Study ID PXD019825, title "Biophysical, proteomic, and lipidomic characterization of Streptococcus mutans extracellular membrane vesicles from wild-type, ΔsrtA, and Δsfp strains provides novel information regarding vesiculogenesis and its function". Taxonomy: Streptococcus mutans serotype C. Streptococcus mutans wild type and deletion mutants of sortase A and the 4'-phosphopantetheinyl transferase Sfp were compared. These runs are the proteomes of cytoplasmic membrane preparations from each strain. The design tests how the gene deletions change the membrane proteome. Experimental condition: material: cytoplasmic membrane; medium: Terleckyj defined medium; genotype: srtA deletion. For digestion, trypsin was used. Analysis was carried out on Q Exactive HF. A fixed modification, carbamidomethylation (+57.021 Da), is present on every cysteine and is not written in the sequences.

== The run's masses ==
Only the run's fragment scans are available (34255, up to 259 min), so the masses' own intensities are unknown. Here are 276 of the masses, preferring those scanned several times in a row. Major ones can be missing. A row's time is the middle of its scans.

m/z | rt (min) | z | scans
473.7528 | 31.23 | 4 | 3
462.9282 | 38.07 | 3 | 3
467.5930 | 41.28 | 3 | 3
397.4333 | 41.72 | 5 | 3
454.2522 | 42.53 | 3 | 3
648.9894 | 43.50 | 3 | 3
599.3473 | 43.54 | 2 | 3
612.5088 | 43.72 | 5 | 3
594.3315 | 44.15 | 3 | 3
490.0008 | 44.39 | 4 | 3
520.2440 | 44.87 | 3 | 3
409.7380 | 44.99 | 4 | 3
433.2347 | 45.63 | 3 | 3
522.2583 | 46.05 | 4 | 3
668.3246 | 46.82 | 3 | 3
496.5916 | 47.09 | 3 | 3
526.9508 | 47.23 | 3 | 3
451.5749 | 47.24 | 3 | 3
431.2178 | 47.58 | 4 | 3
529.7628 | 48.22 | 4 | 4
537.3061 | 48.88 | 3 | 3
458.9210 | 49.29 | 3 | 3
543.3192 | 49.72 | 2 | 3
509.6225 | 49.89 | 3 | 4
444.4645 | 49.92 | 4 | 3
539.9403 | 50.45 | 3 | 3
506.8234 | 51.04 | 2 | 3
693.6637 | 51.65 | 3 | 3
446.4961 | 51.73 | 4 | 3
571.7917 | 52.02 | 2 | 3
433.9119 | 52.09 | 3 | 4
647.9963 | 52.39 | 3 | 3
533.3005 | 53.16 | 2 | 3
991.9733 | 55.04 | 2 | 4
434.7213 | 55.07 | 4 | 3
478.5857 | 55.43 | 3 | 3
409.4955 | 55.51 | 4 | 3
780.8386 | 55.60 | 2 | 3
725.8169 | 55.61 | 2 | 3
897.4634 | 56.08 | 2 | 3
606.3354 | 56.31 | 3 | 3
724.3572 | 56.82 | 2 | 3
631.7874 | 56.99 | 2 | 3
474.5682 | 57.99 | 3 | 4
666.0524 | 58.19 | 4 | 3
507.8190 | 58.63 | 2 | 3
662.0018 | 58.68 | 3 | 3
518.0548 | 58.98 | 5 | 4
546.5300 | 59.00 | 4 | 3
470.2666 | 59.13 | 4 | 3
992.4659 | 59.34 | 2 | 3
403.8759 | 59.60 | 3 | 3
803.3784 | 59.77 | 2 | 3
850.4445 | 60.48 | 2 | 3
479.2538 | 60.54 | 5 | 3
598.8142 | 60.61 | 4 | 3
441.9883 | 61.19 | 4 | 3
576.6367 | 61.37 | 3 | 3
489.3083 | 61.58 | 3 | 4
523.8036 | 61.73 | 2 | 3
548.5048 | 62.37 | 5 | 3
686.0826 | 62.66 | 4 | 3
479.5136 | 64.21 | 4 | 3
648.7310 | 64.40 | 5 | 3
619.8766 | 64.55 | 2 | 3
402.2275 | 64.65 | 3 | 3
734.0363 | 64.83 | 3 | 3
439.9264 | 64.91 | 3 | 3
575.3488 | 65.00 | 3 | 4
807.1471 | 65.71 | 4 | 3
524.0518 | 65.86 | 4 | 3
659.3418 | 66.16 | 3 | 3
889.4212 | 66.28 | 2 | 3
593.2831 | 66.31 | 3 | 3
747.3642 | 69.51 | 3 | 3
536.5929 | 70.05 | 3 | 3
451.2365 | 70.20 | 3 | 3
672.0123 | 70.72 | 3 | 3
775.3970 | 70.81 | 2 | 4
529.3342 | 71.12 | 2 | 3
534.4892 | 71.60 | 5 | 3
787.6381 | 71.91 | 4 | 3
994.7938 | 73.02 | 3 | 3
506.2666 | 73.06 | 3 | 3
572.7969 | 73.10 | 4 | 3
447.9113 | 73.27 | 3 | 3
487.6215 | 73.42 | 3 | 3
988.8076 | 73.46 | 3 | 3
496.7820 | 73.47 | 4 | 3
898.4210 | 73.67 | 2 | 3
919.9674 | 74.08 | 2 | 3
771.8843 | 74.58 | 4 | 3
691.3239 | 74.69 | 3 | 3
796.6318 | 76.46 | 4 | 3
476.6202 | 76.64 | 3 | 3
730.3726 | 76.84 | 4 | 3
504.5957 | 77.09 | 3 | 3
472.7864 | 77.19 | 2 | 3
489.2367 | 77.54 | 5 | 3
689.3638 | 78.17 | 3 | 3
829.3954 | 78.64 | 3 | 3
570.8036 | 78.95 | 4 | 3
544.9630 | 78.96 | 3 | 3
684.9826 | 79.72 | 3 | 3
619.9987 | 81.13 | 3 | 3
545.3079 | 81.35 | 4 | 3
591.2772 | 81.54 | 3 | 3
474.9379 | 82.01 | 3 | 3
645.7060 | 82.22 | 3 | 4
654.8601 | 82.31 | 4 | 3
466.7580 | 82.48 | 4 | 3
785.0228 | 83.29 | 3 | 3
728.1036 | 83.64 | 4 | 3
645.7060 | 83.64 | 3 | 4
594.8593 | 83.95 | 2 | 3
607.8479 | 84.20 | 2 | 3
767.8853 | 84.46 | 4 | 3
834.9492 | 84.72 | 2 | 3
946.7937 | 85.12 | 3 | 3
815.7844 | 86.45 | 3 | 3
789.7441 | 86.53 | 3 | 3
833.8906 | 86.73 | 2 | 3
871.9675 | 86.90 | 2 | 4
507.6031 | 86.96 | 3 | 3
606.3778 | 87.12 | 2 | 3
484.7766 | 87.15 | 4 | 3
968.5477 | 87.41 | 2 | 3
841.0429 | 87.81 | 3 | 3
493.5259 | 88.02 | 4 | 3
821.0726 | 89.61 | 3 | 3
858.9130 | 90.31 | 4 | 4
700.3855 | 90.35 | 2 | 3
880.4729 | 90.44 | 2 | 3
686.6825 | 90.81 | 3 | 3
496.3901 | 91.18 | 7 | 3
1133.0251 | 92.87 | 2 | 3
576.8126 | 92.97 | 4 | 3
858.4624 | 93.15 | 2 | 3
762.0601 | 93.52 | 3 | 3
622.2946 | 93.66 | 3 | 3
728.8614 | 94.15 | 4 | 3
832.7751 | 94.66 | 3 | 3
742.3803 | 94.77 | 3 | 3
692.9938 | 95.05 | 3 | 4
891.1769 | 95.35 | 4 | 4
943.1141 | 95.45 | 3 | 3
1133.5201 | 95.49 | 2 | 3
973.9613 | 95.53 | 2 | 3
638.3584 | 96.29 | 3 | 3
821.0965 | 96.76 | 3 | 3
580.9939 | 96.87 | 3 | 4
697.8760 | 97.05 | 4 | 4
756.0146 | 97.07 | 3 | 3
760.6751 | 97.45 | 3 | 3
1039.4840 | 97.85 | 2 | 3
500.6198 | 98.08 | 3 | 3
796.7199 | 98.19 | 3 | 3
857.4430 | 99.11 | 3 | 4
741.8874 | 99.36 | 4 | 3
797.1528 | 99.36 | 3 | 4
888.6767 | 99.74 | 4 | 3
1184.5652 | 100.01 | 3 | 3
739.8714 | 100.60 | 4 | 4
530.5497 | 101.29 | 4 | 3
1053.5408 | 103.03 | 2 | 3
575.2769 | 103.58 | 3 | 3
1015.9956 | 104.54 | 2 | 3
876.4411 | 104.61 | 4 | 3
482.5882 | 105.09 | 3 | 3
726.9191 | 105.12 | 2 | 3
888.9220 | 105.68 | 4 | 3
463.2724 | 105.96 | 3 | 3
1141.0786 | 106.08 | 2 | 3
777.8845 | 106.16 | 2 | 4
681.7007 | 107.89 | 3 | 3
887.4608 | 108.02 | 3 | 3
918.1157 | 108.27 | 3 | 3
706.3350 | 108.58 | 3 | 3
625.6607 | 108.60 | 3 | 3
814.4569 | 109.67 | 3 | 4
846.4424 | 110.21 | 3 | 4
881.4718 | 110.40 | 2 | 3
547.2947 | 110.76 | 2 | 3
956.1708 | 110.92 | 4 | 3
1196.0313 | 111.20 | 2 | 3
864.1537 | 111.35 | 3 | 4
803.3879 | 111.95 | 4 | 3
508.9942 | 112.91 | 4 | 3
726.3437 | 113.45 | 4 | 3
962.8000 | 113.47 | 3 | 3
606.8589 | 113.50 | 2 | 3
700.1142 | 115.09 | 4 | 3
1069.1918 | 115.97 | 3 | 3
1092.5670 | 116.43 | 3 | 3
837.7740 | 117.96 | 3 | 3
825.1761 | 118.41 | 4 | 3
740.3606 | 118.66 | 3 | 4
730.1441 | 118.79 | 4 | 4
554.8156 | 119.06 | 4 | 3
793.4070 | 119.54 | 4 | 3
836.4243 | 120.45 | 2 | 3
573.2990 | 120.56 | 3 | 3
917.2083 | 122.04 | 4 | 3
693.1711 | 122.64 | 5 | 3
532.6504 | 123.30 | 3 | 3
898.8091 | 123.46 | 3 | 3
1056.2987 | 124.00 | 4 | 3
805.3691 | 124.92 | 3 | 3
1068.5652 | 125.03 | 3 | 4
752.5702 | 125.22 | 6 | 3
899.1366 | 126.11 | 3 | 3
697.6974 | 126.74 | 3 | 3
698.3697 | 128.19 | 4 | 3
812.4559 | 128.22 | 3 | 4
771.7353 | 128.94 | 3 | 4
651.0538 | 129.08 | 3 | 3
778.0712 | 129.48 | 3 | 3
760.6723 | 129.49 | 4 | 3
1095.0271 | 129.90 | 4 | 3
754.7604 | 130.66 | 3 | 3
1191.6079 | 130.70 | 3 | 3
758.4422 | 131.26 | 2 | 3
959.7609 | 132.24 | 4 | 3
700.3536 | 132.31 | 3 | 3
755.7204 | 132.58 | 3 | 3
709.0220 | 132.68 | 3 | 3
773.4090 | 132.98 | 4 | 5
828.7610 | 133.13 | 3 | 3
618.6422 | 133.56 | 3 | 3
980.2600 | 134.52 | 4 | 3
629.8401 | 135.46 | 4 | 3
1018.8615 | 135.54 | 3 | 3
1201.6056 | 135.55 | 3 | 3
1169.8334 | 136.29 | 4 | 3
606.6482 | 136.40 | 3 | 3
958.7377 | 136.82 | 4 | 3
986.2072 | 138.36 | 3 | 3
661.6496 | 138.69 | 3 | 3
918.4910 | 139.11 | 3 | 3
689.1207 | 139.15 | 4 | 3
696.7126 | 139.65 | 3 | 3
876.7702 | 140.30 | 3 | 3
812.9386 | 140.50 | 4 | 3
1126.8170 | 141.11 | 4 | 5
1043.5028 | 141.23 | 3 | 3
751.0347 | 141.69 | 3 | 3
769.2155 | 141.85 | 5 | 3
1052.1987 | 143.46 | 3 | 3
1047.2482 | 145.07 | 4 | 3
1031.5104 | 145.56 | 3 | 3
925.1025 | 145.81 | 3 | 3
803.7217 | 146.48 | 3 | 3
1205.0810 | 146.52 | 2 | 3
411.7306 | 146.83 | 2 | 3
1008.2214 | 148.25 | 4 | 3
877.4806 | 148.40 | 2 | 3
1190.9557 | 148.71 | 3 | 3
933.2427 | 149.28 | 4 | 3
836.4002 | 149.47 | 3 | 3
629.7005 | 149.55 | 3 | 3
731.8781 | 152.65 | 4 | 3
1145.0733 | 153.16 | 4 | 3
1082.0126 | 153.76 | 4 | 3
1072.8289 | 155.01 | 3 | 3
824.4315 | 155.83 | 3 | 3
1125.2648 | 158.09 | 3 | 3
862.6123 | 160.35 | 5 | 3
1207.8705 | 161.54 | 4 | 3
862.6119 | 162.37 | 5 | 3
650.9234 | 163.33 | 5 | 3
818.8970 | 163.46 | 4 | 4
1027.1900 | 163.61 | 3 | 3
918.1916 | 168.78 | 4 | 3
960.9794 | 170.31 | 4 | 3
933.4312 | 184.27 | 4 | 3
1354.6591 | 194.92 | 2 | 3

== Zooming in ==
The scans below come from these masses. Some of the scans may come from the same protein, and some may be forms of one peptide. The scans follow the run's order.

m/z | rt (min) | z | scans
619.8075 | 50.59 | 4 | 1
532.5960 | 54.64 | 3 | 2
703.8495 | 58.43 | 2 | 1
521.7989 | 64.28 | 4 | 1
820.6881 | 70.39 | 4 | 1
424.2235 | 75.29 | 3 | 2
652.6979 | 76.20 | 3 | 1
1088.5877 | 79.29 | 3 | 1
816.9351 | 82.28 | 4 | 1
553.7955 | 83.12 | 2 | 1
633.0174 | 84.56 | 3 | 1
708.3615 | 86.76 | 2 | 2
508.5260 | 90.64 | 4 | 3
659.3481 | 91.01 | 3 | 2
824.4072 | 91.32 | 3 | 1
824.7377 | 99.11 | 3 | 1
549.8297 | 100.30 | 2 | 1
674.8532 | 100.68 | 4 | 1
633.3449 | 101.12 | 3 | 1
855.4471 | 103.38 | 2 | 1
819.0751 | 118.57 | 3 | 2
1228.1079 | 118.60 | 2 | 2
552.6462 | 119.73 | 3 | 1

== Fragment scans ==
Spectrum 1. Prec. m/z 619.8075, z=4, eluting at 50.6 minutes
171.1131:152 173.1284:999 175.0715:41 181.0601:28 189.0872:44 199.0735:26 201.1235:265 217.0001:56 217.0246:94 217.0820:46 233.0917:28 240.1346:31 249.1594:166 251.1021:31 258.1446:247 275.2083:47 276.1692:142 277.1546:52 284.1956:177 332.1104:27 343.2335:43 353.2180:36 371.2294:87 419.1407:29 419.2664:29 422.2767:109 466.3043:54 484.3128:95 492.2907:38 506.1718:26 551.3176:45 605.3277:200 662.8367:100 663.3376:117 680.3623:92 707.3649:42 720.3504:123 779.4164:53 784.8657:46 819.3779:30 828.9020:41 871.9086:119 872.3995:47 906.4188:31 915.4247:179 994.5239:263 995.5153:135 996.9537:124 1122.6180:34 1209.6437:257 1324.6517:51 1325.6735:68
Matches:
#1 TVGILYSSSEDN[Deamidated]SKSQVEEFKK (very high)
Source protein: ABC transporter substrate-binding protein (IGS65_001420, A0AAX1K2Z9)
Marked peaks:
  171.1131 int GI
  173.1284 a2
  175.0715 int SS
  189.0872 int SE-CO
  199.0735 int SE-H2O
  201.1235 b2
  217.0820 int SE
  233.0917 int YS-H2O
  240.1346 b3-H2O
  249.1594 int LY-CO
  251.1021 int YS
  258.1446 b3
  275.2083 y2
  276.1692 int FK
  277.1546 int LY
  284.1956 int GIL
  332.1104 int SED
  343.2335 a4
  353.2180 b4-H2O
  371.2294 b4
  419.1407 int SSED
  422.2767 y3
  466.3043 b5-H2O
  484.3128 b5
  551.3176 y4
  605.3277 y10++
  662.8367 y11++
  663.3376 y5-NH3
  680.3623 y5
  720.3504 y12++
  784.8657 y13++
  819.3779 y14-H2O++
  871.9086 y15++
  906.4188 y16-H2O++
  915.4247 y16++
  994.5239 y8
  996.9537 y17++
  1122.6180 y9
  1209.6437 y10

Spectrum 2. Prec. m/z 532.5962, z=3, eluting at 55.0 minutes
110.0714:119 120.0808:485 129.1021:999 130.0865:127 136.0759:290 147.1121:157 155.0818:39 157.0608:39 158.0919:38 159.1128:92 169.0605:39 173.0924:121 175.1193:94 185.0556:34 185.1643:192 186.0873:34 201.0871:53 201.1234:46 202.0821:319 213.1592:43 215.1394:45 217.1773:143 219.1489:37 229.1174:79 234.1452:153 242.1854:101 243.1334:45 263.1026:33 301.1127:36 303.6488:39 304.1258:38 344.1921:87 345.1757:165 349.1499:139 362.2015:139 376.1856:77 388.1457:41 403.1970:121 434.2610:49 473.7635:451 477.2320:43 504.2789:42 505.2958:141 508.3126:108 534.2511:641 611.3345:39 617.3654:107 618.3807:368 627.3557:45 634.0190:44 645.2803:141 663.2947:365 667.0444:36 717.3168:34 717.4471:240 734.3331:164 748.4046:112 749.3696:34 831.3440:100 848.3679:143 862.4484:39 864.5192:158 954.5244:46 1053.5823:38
Matches:
#1 IKIDFMNAEGDQSK (very high)
Source protein: ABC transporter substrate-binding protein (IGS65_001420, A0AAX1K2Z9)
Marked peaks:
  120.0808 F immonium
  129.1021 y1-H2O
  130.0865 y1-NH3
  147.1121 y1
  173.0924 y3-NH3++
  234.1452 y2
  242.1854 b2
  301.1127 int GDQ
  344.1921 y3-H2O
  345.1757 y3-NH3
  362.2015 y3
  376.1856 int IDF
  388.1457 int GDQS
  477.2320 y4
  504.2789 int KIDF
  534.2511 y5
  617.3654 b5
  645.2803 y6-H2O
  663.2947 y6
  717.3168 y7-NH3
  734.3331 y7
  748.4046 b6
  831.3440 y8-NH3
  848.3679 y8
  862.4484 b7

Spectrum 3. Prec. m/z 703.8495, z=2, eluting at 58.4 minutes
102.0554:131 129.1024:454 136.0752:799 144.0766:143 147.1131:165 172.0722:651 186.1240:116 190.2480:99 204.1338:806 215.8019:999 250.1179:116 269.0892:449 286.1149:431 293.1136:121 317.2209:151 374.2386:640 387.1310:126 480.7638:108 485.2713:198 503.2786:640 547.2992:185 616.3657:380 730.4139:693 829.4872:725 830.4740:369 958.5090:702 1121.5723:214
Matches:
#1 NGNYEVNIEGLGK (very high)
Source protein: DUF2207 domain-containing protein (IGS65_006605, A0AAX1K1E8)
Marked peaks:
  102.0554 E immonium
  129.1024 y1-H2O
  136.0752 Y immonium
  144.0766 a2
  147.1131 y1
  172.0722 b2
  186.1240 y2-H2O
  204.1338 y2
  269.0892 b3-NH3
  286.1149 b3
  293.1136 int YE
  317.2209 y3
  374.2386 y4
  485.2713 y5-H2O
  503.2786 y5
  616.3657 y6
  730.4139 y7
  829.4872 y8
  958.5090 y9
  1121.5723 y10

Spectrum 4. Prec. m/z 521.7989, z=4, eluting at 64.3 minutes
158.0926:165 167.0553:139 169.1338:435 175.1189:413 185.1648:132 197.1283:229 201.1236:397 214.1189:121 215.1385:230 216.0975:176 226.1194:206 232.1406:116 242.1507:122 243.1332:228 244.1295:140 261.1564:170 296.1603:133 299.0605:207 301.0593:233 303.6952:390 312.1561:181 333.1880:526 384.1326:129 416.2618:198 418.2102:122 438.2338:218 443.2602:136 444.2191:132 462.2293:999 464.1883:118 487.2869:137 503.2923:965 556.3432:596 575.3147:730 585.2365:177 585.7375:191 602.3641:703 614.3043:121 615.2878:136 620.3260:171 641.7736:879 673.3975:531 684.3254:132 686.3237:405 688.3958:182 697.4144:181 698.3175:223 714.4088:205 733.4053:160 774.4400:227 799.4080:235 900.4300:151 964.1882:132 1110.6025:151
Matches:
#1 KVSQLPVDIFDKGTPVVNK (low)
Source protein: ABC transporter substrate-binding protein (IGS65_001420, A0AAX1K2Z9), if the peptide is right
Marked peaks:
  244.1295 y2-NH3
  261.1564 y2
  443.2602 b4
  556.3432 b5
  714.4088 y7
  1110.6025 b10-NH3
Likely interfering peptide: QIAAAMTTTAVSGLAR (3+), giving y1 175.1189, b2 242.1507, y4 416.2618, y5 503.2923, y6 602.3641, y7 673.3975

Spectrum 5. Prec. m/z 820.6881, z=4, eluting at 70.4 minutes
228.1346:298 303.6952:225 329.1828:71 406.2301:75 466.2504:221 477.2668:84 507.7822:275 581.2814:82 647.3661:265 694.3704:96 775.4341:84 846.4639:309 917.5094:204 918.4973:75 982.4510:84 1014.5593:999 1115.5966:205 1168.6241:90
Matches:
#1 VQTM[Oxidation]SQTLVNHKNDVLVGIATPAAQGLASATK (high)
Source protein: ABC transporter substrate-binding protein (IGS65_001420, A0AAX1K2Z9)
Marked peaks:
  228.1346 b2
  329.1828 b3
  406.2301 y4
  477.2668 y5
  507.7822 y11++
  647.3661 y7
  775.4341 y8
  846.4639 y9
  917.5094 y10
  1014.5593 y11
  1115.5966 y12
  1168.6241 y13-H2O

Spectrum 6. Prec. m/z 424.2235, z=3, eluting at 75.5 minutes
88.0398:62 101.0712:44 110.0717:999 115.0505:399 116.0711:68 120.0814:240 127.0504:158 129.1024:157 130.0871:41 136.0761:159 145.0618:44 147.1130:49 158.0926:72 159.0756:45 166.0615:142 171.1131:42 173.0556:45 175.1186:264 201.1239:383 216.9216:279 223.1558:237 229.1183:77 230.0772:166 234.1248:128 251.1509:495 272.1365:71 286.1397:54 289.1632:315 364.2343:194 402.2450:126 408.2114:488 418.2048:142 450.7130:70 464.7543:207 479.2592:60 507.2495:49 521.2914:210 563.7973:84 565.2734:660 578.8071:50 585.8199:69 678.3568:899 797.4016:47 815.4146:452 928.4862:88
Matches:
#1 GGDILHLFENR (very high)
Source protein: DUF2207 domain-containing protein (IGS65_006605, A0AAX1K1E8)
Marked peaks:
  88.0398 D immonium
  110.0717 H immonium
  115.0505 b2
  120.0814 F immonium
  145.0618 int GD-CO
  158.0926 y1-NH3
  173.0556 int GD
  175.1186 y1
  201.1239 int DI-CO
  223.1558 int LH-CO
  229.1183 int DI
  230.0772 b3
  251.1509 int LH
  272.1365 y2-NH3
  286.1397 int GDI
  289.1632 y2
  364.2343 int ILH
  408.2114 y6++
  418.2048 y3
  464.7543 y7++
  479.2592 int DILH
  521.2914 y8++
  565.2734 y4
  578.8071 y9++
  678.3568 y5
  797.4016 y6-H2O
  815.4146 y6

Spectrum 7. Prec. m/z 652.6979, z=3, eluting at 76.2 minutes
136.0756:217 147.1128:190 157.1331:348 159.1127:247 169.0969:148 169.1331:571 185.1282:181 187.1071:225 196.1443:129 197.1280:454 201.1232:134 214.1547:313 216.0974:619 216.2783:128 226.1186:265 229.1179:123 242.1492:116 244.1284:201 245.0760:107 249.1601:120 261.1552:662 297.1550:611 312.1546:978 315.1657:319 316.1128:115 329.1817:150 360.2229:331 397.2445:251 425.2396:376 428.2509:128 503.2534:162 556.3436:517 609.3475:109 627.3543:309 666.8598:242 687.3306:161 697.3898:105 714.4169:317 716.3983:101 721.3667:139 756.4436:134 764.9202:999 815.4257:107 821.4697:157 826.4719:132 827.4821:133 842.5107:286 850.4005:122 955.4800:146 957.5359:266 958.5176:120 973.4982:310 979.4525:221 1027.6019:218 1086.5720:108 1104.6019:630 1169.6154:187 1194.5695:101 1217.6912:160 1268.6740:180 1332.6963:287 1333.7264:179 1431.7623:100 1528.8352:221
Matches:
#1 VSQLPVDIFDKGTPVVNK (very high)
Source protein: ABC transporter substrate-binding protein (IGS65_001420, A0AAX1K2Z9)
Marked peaks:
  147.1128 y1
  159.1127 a2
  169.0969 b2-H2O
  169.1331 int PV-CO
  187.1071 b2
  197.1280 int PV
  201.1232 int DI-CO
  214.1547 int QL-CO
  216.0974 int SQ
  229.1179 int DI
  242.1492 int QL
  244.1284 y2-NH3
  261.1552 y2
  297.1550 b3-H2O
  312.1546 int PVD
  315.1657 b3
  329.1817 int SQL
  360.2229 y3
  397.2445 int TPVV
  425.2396 int LPVD
  428.2509 b4
  556.3436 y5
  609.3475 y11++
  666.8598 y12++
  687.3306 int PVDIFD
  697.3898 y7-NH3
  714.4169 y7
  716.3983 y13++
  764.9202 y14++
  821.4697 y15++
  842.5107 y8
  957.5359 y9
  1104.6019 y10
  1217.6912 y11
  1528.8352 y14

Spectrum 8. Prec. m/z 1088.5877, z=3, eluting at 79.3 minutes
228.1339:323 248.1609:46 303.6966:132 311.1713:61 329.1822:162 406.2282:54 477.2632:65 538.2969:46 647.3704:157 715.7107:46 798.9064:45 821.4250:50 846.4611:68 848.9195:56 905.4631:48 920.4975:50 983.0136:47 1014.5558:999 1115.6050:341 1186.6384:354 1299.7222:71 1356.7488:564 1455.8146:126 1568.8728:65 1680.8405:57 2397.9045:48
Relative to scan 5, the neutral mass is about 15.98 Da lighter. Shared peaks include scan 5's b2, b3, y4, y5, y7, y9, y11 and y12.
Matches:
#1 VQTMSQTLVNHKNDVLVGIATPAAQGLASATK (high)
Source protein: ABC transporter substrate-binding protein (IGS65_001420, A0AAX1K2Z9)
Marked peaks:
  228.1339 b2
  248.1609 y2
  311.1713 b3-H2O
  329.1822 b3
  406.2282 y4
  477.2632 y5
  538.2969 int PAAQGL
  647.3704 y7
  846.4611 y9
  983.0136 b18++
  1014.5558 y11
  1115.6050 y12
  1186.6384 y13
  1299.7222 y14
  1356.7488 y15
  1455.8146 y16

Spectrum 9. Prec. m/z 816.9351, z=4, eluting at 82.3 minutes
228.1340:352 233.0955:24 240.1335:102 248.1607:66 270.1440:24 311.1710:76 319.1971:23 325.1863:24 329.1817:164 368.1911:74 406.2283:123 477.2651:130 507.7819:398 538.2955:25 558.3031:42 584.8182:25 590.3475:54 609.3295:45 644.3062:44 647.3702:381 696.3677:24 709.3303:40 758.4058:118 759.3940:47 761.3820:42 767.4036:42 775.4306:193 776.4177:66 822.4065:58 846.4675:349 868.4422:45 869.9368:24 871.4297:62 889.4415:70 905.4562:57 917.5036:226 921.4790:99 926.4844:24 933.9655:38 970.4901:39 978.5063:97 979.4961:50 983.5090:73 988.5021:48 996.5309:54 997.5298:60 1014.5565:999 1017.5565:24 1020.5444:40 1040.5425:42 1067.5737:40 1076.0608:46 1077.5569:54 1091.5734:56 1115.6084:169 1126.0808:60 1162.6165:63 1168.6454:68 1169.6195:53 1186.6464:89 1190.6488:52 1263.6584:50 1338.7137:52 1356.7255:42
Relative to scan 8, the neutral mass is about 0.97 Da heavier. The peaks in common include that scan's y2, y4, y5, y7, y9, y11, y12 and y13. Shifted by that mass, divided by the ion's charge: that scan's b18++ to 983.5090.
Matches:
#1 VQTMSQTLVNHKN[Deamidated]DVLVGIATPAAQGLASATK (low)
#2 VQTMSQTLVN[Deamidated]HKNDVLVGIATPAAQGLASATK (very low)
The doubt is over which residue is modified.
Source protein: ABC transporter substrate-binding protein (IGS65_001420, A0AAX1K2Z9)
Marked peaks (first sequence):
  228.1340 b2
  233.0955 int TM
  240.1335 int PAA
  248.1607 y2
  270.1440 int ATP
  311.1710 b3-H2O
  319.1971 y3
  329.1817 b3
  368.1911 int PAAQ
  406.2283 y4
  477.2651 y5
  507.7819 y11++
  538.2955 int PAAQGL
  558.3031 y12++
  584.8182 y13-H2O++
  590.3475 y6
  647.3702 y7
  758.4058 y8-NH3
  775.4306 y8
  846.4675 y9
  871.4297 b8-H2O
  889.4415 b8
  905.4562 b16++
  917.5036 y10
  970.4901 b9-H2O
  983.5090 b18++
  988.5021 b9
  997.5298 y11-NH3
  1014.5565 y11
  1115.6084 y12
  1126.0808 b21++
  1168.6454 y13-H2O
  1169.6195 y13-NH3
  1186.6464 y13

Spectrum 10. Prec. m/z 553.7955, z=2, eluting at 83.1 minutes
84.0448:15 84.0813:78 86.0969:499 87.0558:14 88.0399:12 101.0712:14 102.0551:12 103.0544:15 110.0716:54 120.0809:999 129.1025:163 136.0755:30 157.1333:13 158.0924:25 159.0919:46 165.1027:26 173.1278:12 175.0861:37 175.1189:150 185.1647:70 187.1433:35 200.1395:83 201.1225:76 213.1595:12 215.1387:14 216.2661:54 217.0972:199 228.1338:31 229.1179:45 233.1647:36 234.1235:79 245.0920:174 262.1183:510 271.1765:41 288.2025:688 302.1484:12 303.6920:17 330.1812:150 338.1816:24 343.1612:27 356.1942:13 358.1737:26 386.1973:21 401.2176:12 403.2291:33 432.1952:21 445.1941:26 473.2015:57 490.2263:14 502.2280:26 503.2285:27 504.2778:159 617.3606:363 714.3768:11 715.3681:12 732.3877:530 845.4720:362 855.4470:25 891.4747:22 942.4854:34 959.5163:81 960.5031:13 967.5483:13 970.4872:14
Matches:
#1 FNIDITDLR (very high)
Source protein: Magnesium transporter CorA family protein (IGS65_009190, A0AAX1K2B5)
Marked peaks:
  86.0969 L/I immonium
  87.0558 N immonium
  88.0399 D immonium
  120.0809 F immonium
  158.0924 y1-NH3
  175.1189 y1
  187.1433 int IT-CO
  200.1395 int NI-CO
  201.1225 int ID-CO
  215.1387 int IT
  228.1338 int NI
  229.1179 int ID
  234.1235 a2
  245.0920 b2-NH3
  262.1183 b2
  271.1765 y2-NH3
  288.2025 y2
  343.1612 int NID
  358.1737 b3-NH3
  403.2291 y3
  445.1941 int DITD
  473.2015 b4-NH3
  490.2263 b4
  504.2778 y4
  617.3606 y5
  714.3768 y6-H2O
  715.3681 y6-NH3
  732.3877 y6
  845.4720 y7
  942.4854 y8-NH3
  959.5163 y8

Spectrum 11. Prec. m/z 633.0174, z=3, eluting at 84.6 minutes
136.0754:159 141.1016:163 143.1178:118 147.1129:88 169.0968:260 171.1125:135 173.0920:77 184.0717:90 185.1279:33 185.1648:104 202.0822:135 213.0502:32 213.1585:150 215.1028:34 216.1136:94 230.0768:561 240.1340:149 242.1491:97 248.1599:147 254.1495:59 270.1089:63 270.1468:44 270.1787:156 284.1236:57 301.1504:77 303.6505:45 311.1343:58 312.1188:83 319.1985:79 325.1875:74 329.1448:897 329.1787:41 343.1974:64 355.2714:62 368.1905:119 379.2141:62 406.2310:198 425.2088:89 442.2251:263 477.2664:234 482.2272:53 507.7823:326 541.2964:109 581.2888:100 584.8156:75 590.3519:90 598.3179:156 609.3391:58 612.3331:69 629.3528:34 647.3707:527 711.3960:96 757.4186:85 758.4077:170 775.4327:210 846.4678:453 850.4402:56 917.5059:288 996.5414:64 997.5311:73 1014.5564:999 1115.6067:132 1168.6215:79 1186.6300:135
Against scan 8, the neutral mass is about 1366.71 Da lighter. The peaks in common include scan 8's y2, y4, y5, y7, y9, y11, y12 and y13.
Matches:
#1 NDVLVGIATPAAQGLASATK (very high)
Source protein: ABC transporter substrate-binding protein (IGS65_001420, A0AAX1K2Z9)
Marked peaks:
  141.1016 int PA-CO
  143.1178 int GI-CO
  147.1129 y1
  169.0968 int PA
  171.1125 int GI
  173.0920 int AT
  185.1279 int IA
  185.1648 int VL-CO
  202.0822 a2
  213.0502 b2-NH3
  213.1585 int VL
  215.1028 int DV
  230.0768 b2
  240.1340 int PAA
  242.1491 int GIA
  248.1599 y2
  270.1468 int ATP
  270.1787 int LVG
  301.1504 a3
  311.1343 b3-H2O
  312.1188 b3-NH3
  319.1985 y3
  329.1448 b3
  329.1787 int GLAS
  343.1974 int GIAT
  368.1905 int PAAQ
  379.2141 y8-H2O++
  406.2310 y4
  442.2251 b4
  477.2664 y5
  507.7823 y11++
  541.2964 b5
  581.2888 b6-NH3
  584.8156 y13-H2O++
  590.3519 y6
  598.3179 b6
  629.3528 y7-H2O
  647.3707 y7
  711.3960 b7
  757.4186 y8-H2O
  758.4077 y8-NH3
  775.4327 y8
  846.4678 y9
  917.5059 y10
  996.5414 y11-H2O
  997.5311 y11-NH3
  1014.5564 y11
  1115.6067 y12
  1168.6215 y13-H2O
  1186.6300 y13

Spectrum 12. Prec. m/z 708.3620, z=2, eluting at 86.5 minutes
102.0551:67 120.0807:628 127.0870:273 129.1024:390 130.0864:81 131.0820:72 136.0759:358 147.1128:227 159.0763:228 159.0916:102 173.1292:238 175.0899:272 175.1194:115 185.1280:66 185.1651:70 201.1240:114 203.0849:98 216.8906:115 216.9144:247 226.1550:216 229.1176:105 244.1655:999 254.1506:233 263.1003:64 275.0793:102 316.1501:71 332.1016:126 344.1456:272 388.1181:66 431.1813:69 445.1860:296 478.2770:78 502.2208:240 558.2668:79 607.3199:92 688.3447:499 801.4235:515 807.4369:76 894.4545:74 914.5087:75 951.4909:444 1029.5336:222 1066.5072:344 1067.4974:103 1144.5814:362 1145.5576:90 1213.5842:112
Matches:
#1 ASLDDIINCGIPK (very high)
Source protein: UvrABC system protein C (uvrC, Q8CWX4)
Marked peaks:
  129.1024 y1-H2O
  130.0864 y1-NH3
  131.0820 a2
  147.1128 y1
  159.0763 b2
  226.1550 y2-H2O
  244.1655 y2
  254.1506 b3-H2O
  316.1501 int SLD
  332.1016 int NCG
  344.1456 int LDD
  445.1860 int INCG
  502.2208 b5
  688.3447 y6
  801.4235 y7
  914.5087 y8
  1029.5336 y9
  1144.5814 y10

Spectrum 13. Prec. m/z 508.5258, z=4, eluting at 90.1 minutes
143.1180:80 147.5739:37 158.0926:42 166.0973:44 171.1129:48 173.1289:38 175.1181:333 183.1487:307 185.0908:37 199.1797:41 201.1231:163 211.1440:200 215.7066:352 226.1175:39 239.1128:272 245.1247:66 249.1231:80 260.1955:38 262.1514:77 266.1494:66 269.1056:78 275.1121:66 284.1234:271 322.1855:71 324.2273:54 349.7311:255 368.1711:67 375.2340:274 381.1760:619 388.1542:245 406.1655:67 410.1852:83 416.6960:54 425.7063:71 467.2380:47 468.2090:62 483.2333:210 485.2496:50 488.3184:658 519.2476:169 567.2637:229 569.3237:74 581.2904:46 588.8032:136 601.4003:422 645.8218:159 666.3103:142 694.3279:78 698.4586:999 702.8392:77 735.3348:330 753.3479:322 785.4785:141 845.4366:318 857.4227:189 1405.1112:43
Matches:
#1 HMHLFSPPADLSPLILSR (very high)
Source protein: DUF2207 domain-containing protein (IGS65_006605, A0AAX1K1E8)
Marked peaks:
  158.0926 y1-NH3
  173.1289 int LS-CO
  175.1181 y1
  183.1487 int PL-CO
  185.0908 int SP
  201.1231 int LS
  211.1440 int PL
  245.1247 y2-NH3
  262.1514 y2
  266.1494 int PPA
  269.1056 b2
  284.1234 int PAD
  324.2273 int PLI
  349.7311 y6++
  368.1711 b6-H2O++
  375.2340 y3
  381.1760 int PPAD
  388.1542 b3-H2O
  406.1655 b3
  416.6960 b7-H2O++
  425.7063 b7++
  485.2496 int HLFS
  488.3184 y4
  519.2476 b4
  567.2637 b10++
  581.2904 int PPADLS
  601.4003 y5
  666.3103 b5
  698.4586 y6
  735.3348 b6-H2O
  753.3479 b6
  785.4785 y7

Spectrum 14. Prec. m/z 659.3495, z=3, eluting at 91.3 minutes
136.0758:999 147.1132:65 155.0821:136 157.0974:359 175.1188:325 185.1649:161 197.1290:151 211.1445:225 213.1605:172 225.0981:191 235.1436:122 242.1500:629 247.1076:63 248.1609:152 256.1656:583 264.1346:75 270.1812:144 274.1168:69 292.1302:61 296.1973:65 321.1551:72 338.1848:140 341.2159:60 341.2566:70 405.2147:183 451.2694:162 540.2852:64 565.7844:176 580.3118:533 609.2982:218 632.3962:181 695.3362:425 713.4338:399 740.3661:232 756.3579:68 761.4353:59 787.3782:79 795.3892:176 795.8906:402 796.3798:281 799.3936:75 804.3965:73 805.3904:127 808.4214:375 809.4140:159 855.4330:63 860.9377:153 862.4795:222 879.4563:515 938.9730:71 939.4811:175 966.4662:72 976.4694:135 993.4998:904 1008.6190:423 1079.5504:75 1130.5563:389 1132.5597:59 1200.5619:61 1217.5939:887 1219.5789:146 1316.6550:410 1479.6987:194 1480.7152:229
Matches:
#1 VGVLQYVSHNALDEIYR (high)
Source protein: ABC transporter substrate-binding protein (IGS65_001420, A0AAX1K2Z9)
Marked peaks:
  136.0758 Y immonium
  157.0974 b2
  175.1188 y1
  185.1649 int VL-CO
  213.1605 int VL
  225.0981 int SH
  242.1500 int LQ
  256.1656 b3
  264.1346 int QY-CO
  270.1812 int GVL
  292.1302 int QY
  321.1551 y2-NH3
  338.1848 y2
  341.2159 int VLQ
  405.2147 int LQY
  451.2694 y3
  540.2852 b10-H2O++
  565.7844 y9++
  580.3118 y4
  609.2982 y10++
  695.3362 y5
  740.3661 y12++
  795.3892 y13-H2O++
  795.8906 y13-NH3++
  804.3965 y13++
  808.4214 y6
  860.9377 y14++
  879.4563 y7
  938.9730 y16++
  976.4694 y8-NH3
  993.4998 y8
  1130.5563 y9
  1200.5619 y10-NH3
  1217.5939 y10
  1316.6550 y11

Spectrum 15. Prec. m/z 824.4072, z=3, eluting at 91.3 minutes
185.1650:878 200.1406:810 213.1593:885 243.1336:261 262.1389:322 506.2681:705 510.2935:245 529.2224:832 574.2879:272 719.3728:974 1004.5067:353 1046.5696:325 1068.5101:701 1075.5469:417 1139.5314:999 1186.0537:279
Matches:
#1 VLEYSVPSTNEIATTM[Oxidation]NVMLDK (high)
Source protein: ABC transporter substrate-binding protein (IGS65_001420, A0AAX1K2Z9)
Marked peaks:
  185.1650 a2
  213.1593 b2
  243.1336 int LE
  262.1389 y2
  506.2681 y4
  529.2224 int PSTNE
  574.2879 b5-H2O
  719.3728 y6
  1004.5067 y9-CH4SO
  1068.5101 y9
  1075.5469 y10-CH4SO
  1139.5314 y10

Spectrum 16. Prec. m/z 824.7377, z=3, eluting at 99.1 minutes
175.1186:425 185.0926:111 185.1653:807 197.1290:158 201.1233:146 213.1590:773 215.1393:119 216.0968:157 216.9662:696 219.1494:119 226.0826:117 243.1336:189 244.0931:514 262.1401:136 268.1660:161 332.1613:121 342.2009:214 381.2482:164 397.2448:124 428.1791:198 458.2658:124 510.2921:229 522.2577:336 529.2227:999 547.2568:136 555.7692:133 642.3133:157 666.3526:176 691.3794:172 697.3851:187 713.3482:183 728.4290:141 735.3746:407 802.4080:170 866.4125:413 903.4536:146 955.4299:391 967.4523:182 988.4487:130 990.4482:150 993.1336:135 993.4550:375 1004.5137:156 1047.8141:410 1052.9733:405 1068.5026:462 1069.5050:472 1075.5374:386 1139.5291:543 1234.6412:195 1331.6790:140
Matches:
#1 VLEYSVPSTNEIATTMNVM[Oxidation]LDK as its M+1 isotope (moderate)
#2 VLEYSVPSTN[Deamidated]EIATTMNVM[Oxidation]LDK (very low)
A deamidated peptide is hard to tell from a heavier isotope of the unmodified one.
Source protein: ABC transporter substrate-binding protein (IGS65_001420, A0AAX1K2Z9)
Marked peaks (first sequence):
  185.1653 a2
  213.1590 b2
  262.1401 y2
  342.2009 b3
  522.2577 y4
  529.2227 int PSTNE
  691.3794 b6
  735.3746 y6
  802.4080 y7-CH4SO
  866.4125 y7
  903.4536 y8-CH4SO
  967.4523 y8
  1068.5026 y9
  1069.5050 y9 13C
  1075.5374 y10-CH4SO
  1139.5291 y10
  1234.6412 y11-H2O

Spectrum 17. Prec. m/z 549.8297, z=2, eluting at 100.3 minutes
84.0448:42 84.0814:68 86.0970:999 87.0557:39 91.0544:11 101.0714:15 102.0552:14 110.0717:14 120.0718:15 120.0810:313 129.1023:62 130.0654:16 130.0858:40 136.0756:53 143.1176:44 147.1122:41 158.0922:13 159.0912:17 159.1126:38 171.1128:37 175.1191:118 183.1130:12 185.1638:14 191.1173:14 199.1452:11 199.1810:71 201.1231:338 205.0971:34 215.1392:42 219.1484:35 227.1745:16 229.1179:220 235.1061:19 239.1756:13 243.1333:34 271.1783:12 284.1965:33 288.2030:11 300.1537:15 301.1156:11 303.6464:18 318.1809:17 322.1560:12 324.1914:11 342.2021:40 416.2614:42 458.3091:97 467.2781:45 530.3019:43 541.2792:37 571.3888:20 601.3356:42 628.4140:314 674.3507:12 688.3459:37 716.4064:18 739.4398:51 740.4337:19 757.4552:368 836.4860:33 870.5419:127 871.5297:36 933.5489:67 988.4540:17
Matches:
#1 DLIEGIGLLR (very high)
Source protein: UvrABC system protein C (uvrC, Q8CWX4)
Marked peaks:
  84.0448 E-H2O immonium
  86.0970 L/I immonium
  102.0552 E immonium
  143.1176 int GI-CO
  158.0922 y1-NH3
  171.1128 int GI
  175.1191 y1
  199.1810 int LI-CO
  201.1231 a2
  215.1392 int IE-CO
  227.1745 int LI
  229.1179 b2
  243.1333 int IE
  271.1783 y2-NH3
  284.1965 int IGL
  288.2030 y2
  300.1537 int IEG
  324.1914 b3-H2O
  342.2021 b3
  458.3091 y4
  571.3888 y5
  628.4140 y6
  739.4398 y7-H2O
  740.4337 y7-NH3
  757.4552 y7
  870.5419 y8

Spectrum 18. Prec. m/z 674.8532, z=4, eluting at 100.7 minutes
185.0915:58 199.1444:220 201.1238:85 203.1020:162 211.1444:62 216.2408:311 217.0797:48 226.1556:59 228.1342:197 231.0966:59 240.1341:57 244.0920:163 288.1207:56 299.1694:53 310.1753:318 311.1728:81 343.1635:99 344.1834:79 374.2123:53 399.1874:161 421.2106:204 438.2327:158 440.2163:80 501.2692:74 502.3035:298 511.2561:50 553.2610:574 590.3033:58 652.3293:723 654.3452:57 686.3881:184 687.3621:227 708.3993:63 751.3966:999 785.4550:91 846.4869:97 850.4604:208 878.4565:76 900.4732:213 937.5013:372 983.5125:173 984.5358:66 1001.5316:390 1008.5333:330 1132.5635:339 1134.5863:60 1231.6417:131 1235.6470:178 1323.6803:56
Matches:
#1 KPIYPSVDTMVTEGGLASVVVDQYK (very high)
Source protein: ABC transporter substrate-binding protein (IGS65_001420, A0AAX1K2Z9)
Marked peaks:
  185.0915 int PS
  199.1444 int VV
  201.1238 int VT
  203.1020 int TE-CO
  211.1444 int PI
  217.0797 int DT
  226.1556 b2
  228.1342 int GGL
  231.0966 int TE
  244.0920 int DQ
  288.1207 int TEG
  299.1694 int GGLA
  310.1753 y2
  343.1635 int VDQ
  399.1874 int PSVD
  421.2106 y3-NH3
  438.2327 y3
  501.2692 b9++
  502.3035 b4
  553.2610 y4
  652.3293 y5
  686.3881 b6
  751.3966 y6
  785.4550 b7
  850.4604 y7
  900.4732 b8
  937.5013 y8
  983.5125 b9-H2O
  1001.5316 b9
  1008.5333 y9
  1132.5635 b10
  1231.6417 b11
  1235.6470 y12

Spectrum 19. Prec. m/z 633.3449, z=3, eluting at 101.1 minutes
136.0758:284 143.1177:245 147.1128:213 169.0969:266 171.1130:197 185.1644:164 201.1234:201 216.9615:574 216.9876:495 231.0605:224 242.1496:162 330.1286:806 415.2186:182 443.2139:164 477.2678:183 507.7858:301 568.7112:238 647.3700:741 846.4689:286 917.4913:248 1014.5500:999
Against scan 11, the neutral mass is about 0.98 Da heavier. Recurring here: that scan's y1, y5, y7, y9, y10, y11 and y11++. Moved by the same mass: that scan's b2 to 231.0605, b3 to 330.1286, b4 to 443.2139.
Matches:
#1 N[Deamidated]DVLVGIATPAAQGLASATK (high)
Source protein: ABC transporter substrate-binding protein (IGS65_001420, A0AAX1K2Z9)
Marked peaks:
  143.1177 int GI-CO
  147.1128 y1
  169.0969 int PA
  171.1130 int GI
  231.0605 b2
  242.1496 int GIA
  330.1286 b3
  415.2186 y9-NH3++
  443.2139 b4
  477.2678 y5
  507.7858 y11++
  647.3700 y7
  846.4689 y9
  917.4913 y10
  1014.5500 y11

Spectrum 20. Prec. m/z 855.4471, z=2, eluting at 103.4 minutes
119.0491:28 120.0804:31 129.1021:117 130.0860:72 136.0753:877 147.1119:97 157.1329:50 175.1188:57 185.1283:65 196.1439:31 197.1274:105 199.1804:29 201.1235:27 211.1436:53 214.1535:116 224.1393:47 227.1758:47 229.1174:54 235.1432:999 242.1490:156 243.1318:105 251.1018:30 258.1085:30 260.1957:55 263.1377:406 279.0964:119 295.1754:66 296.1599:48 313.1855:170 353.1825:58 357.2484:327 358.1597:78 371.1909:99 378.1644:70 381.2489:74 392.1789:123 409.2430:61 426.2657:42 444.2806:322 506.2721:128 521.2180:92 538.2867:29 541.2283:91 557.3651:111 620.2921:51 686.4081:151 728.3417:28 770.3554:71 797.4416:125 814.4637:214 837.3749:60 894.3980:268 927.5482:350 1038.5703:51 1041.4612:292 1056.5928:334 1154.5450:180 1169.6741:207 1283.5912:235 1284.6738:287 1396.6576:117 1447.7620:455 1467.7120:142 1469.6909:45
Matches:
#1 YVYDLEIQELSPLK (high)
Source protein: DUF2207 domain-containing protein (IGS65_006605, A0AAX1K1E8)
Marked peaks:
  129.1021 y1-H2O
  130.0860 y1-NH3
  136.0753 Y immonium
  147.1119 y1
  201.1235 int LS
  211.1436 int PL
  229.1174 int DL
  235.1432 a2
  243.1318 int LE
  251.1018 int YD-CO
  258.1085 int QE
  260.1957 y2
  263.1377 b2
  279.0964 int YD
  353.1825 int EIQ-H2O
  357.2484 y3
  358.1597 int DLE
  371.1909 int EIQ
  378.1644 int VYD
  392.1789 int YDL
  426.2657 y4-H2O
  444.2806 y4
  541.2283 b4
  557.3651 y5
  686.4081 y6
  797.4416 y7-NH3
  814.4637 y7
  927.5482 y8
  1038.5703 y9-H2O
  1056.5928 y9
  1169.6741 y10
  1447.7620 y12
Likely interfering peptide: QLAIELFGSEDSMIR (2+), giving y1 175.1188, b2 242.1490, b3 313.1855, y4 506.2721, y7 837.3749, y8 894.3980, y9 1041.4612, y10 1154.5450, y11 1283.5912, y13 1467.7120

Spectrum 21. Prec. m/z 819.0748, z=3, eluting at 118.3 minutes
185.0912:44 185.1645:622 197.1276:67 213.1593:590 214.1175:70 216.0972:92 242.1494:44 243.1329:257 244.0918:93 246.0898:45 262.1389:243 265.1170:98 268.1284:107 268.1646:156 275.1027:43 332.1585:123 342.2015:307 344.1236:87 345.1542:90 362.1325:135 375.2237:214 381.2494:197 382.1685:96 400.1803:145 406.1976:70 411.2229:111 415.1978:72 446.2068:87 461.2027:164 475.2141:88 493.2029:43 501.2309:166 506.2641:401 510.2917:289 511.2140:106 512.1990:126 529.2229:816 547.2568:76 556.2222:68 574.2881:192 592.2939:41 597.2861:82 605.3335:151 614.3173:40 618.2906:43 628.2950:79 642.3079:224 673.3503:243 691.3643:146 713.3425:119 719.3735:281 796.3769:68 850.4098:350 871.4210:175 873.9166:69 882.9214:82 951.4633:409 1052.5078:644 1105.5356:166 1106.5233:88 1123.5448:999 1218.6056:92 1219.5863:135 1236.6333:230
Relative to scan 15, the neutral mass is about 16.00 Da lighter. The peaks in common include that scan's b2, y2, y4 and y6. Shifted by that mass: that scan's y9 to 1052.5078, y10 to 1123.5448.
Matches:
#1 VLEYSVPSTNEIATTMNVMLDK (very high)
Source protein: ABC transporter substrate-binding protein (IGS65_001420, A0AAX1K2Z9)
Marked peaks:
  185.0912 int PS
  185.1645 a2
  197.1276 int VP
  213.1593 b2
  214.1175 int NV
  216.0972 int TN
  243.1329 int LE
  244.0918 int NE
  246.0898 int MN
  262.1389 y2
  342.2015 b3
  375.2237 y3
  400.1803 int PSTN
  406.1976 int LEY
  446.2068 int TMNV
  506.2641 y4
  529.2229 int PSTNE
  574.2881 b5-H2O
  592.2939 b5
  605.3335 y5
  642.3079 int PSTNEI
  673.3503 b6-H2O
  691.3643 b6
  719.3735 y6
  850.4098 y7
  873.9166 y16-H2O++
  882.9214 y16++
  951.4633 y8
  1052.5078 y9
  1105.5356 y10-H2O
  1106.5233 y10-NH3
  1123.5448 y10
  1218.6056 y11-H2O
  1219.5863 b11
  1236.6333 y11

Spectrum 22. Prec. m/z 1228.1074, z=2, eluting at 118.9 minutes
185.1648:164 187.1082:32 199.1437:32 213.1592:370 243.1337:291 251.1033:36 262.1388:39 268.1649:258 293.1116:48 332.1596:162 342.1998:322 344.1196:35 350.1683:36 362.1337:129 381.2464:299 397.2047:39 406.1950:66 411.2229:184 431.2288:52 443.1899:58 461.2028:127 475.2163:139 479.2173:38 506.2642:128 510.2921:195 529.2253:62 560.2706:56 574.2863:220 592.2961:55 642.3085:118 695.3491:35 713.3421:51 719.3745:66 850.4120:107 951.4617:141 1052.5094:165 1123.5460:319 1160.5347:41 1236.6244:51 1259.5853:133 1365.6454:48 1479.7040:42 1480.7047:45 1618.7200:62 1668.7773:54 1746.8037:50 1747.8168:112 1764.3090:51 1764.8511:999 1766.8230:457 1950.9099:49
The same neutral mass as scan 21, in a different charge state. Shared peaks include scan 21's y2, y4, y6, y7, y8, y9, y10 and y11.
Matches:
#1 VLEYSVPSTNEIATTMNVMLDK (very high)
Source protein: ABC transporter substrate-binding protein (IGS65_001420, A0AAX1K2Z9)
Marked peaks:
  185.1648 a2
  187.1082 int SV
  213.1592 b2
  243.1337 int LE
  251.1033 int YS
  262.1388 y2
  293.1116 int EY
  332.1596 int YSV-H2O
  342.1998 b3
  350.1683 int YSV
  406.1950 int LEY
  506.2642 y4
  529.2253 int PSTNE
  574.2863 b5-H2O
  592.2961 b5
  642.3085 int PSTNEI
  719.3745 y6
  850.4120 y7
  951.4617 y8
  1052.5094 y9
  1123.5460 y10
  1236.6244 y11
  1479.7040 y13
  1480.7047 y13 13C
  1747.8168 y16-NH3
  1764.8511 y16

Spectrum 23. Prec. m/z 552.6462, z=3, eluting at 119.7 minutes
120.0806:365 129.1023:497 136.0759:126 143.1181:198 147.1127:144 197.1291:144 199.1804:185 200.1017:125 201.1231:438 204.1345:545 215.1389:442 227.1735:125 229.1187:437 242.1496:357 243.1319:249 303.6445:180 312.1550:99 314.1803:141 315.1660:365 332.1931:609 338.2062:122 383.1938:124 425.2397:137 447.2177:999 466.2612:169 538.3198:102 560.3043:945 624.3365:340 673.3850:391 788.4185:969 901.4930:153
Matches:
#1 ELIQASLLDLIDQGK (very high)
Source protein: DUF2207 domain-containing protein (IGS65_006605, A0AAX1K1E8)
Marked peaks:
  129.1023 y1-H2O
  147.1127 y1
  199.1804 int LI-CO
  200.1017 int QA
  201.1231 int SL
  204.1345 y2
  215.1389 a2
  227.1735 int LI
  229.1187 int LD
  242.1496 int IQ
  243.1319 b2
  314.1803 y3-H2O
  315.1660 y3-NH3
  332.1931 y3
  338.2062 b3-H2O
  447.2177 y4
  466.2612 b4-H2O
  560.3043 y5
  624.3365 b6-H2O
  673.3850 y6
  788.4185 y7
  901.4930 y8

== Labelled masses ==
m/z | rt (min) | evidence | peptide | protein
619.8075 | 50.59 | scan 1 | TVGILYSSSEDN[Deamidated]SKSQVEEFKK | ABC transporter substrate-binding protein (A0AAX1K2Z9)
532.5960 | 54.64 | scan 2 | IKIDFMNAEGDQSK | ABC transporter substrate-binding protein (A0AAX1K2Z9)
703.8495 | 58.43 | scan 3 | NGNYEVNIEGLGK | DUF2207 domain-containing protein (A0AAX1K1E8)
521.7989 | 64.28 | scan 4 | KVSQLPVDIFDKGTPVVNK (uncertain) | ABC transporter substrate-binding protein (A0AAX1K2Z9), if the peptide is right
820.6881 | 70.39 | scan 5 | VQTM[Oxidation]SQTLVNHKNDVLVGIATPAAQGLASATK | ABC transporter substrate-binding protein (A0AAX1K2Z9)
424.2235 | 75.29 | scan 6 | GGDILHLFENR | DUF2207 domain-containing protein (A0AAX1K1E8)
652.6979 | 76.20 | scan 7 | VSQLPVDIFDKGTPVVNK | ABC transporter substrate-binding protein (A0AAX1K2Z9)
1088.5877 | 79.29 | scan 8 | VQTMSQTLVNHKNDVLVGIATPAAQGLASATK | ABC transporter substrate-binding protein (A0AAX1K2Z9)
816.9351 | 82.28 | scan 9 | VQTMSQTLVNHKN[Deamidated]DVLVGIATPAAQGLASATK (site uncertain) | ABC transporter substrate-binding protein (A0AAX1K2Z9)
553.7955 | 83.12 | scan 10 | FNIDITDLR | Magnesium transporter CorA family protein (A0AAX1K2B5)
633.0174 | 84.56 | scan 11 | NDVLVGIATPAAQGLASATK | ABC transporter substrate-binding protein (A0AAX1K2Z9)
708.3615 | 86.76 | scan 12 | ASLDDIINCGIPK | uvrC
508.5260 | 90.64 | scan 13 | HMHLFSPPADLSPLILSR | DUF2207 domain-containing protein (A0AAX1K1E8)
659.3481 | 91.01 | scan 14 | VGVLQYVSHNALDEIYR | ABC transporter substrate-binding protein (A0AAX1K2Z9)
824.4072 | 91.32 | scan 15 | VLEYSVPSTNEIATTM[Oxidation]NVMLDK | ABC transporter substrate-binding protein (A0AAX1K2Z9)
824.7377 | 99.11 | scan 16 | VLEYSVPSTNEIATTMNVM[Oxidation]LDK as its M+1 isotope (uncertain) | ABC transporter substrate-binding protein (A0AAX1K2Z9)
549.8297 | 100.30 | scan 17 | DLIEGIGLLR | uvrC
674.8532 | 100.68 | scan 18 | KPIYPSVDTMVTEGGLASVVVDQYK | ABC transporter substrate-binding protein (A0AAX1K2Z9)
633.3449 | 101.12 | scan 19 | N[Deamidated]DVLVGIATPAAQGLASATK | ABC transporter substrate-binding protein (A0AAX1K2Z9)
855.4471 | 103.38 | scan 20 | YVYDLEIQELSPLK | DUF2207 domain-containing protein (A0AAX1K1E8)
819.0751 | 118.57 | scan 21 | VLEYSVPSTNEIATTMNVMLDK | ABC transporter substrate-binding protein (A0AAX1K2Z9)
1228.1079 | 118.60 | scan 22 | VLEYSVPSTNEIATTMNVMLDK | ABC transporter substrate-binding protein (A0AAX1K2Z9)
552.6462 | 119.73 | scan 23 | ELIQASLLDLIDQGK | DUF2207 domain-containing protein (A0AAX1K1E8)

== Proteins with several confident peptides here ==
- Scans 1, 2, 5, 7, 8, 9, 11, 14, 15, 16, 18, 19, 21 and 22: 8 peptides of ABC transporter substrate-binding protein (IGS65_001420, A0AAX1K2Z9). These scans cover residues 41-57, 73-118, 171-192, 201-222, 250-274 and 292-309 of its 333 residues. Scan 4 may belong here too.
- Scans 3, 6, 13, 20 and 23: 5 peptides of DUF2207 domain-containing protein (IGS65_006605, A0AAX1K1E8). These scans cover residues 193-205, 286-317, 329-343 and 408-418 of its 633 residues.
- Scans 12 and 17: 2 peptides of UvrABC system protein C (uvrC, Q8CWX4). These scans cover residues 223-232 and 566-578 of its 595 residues.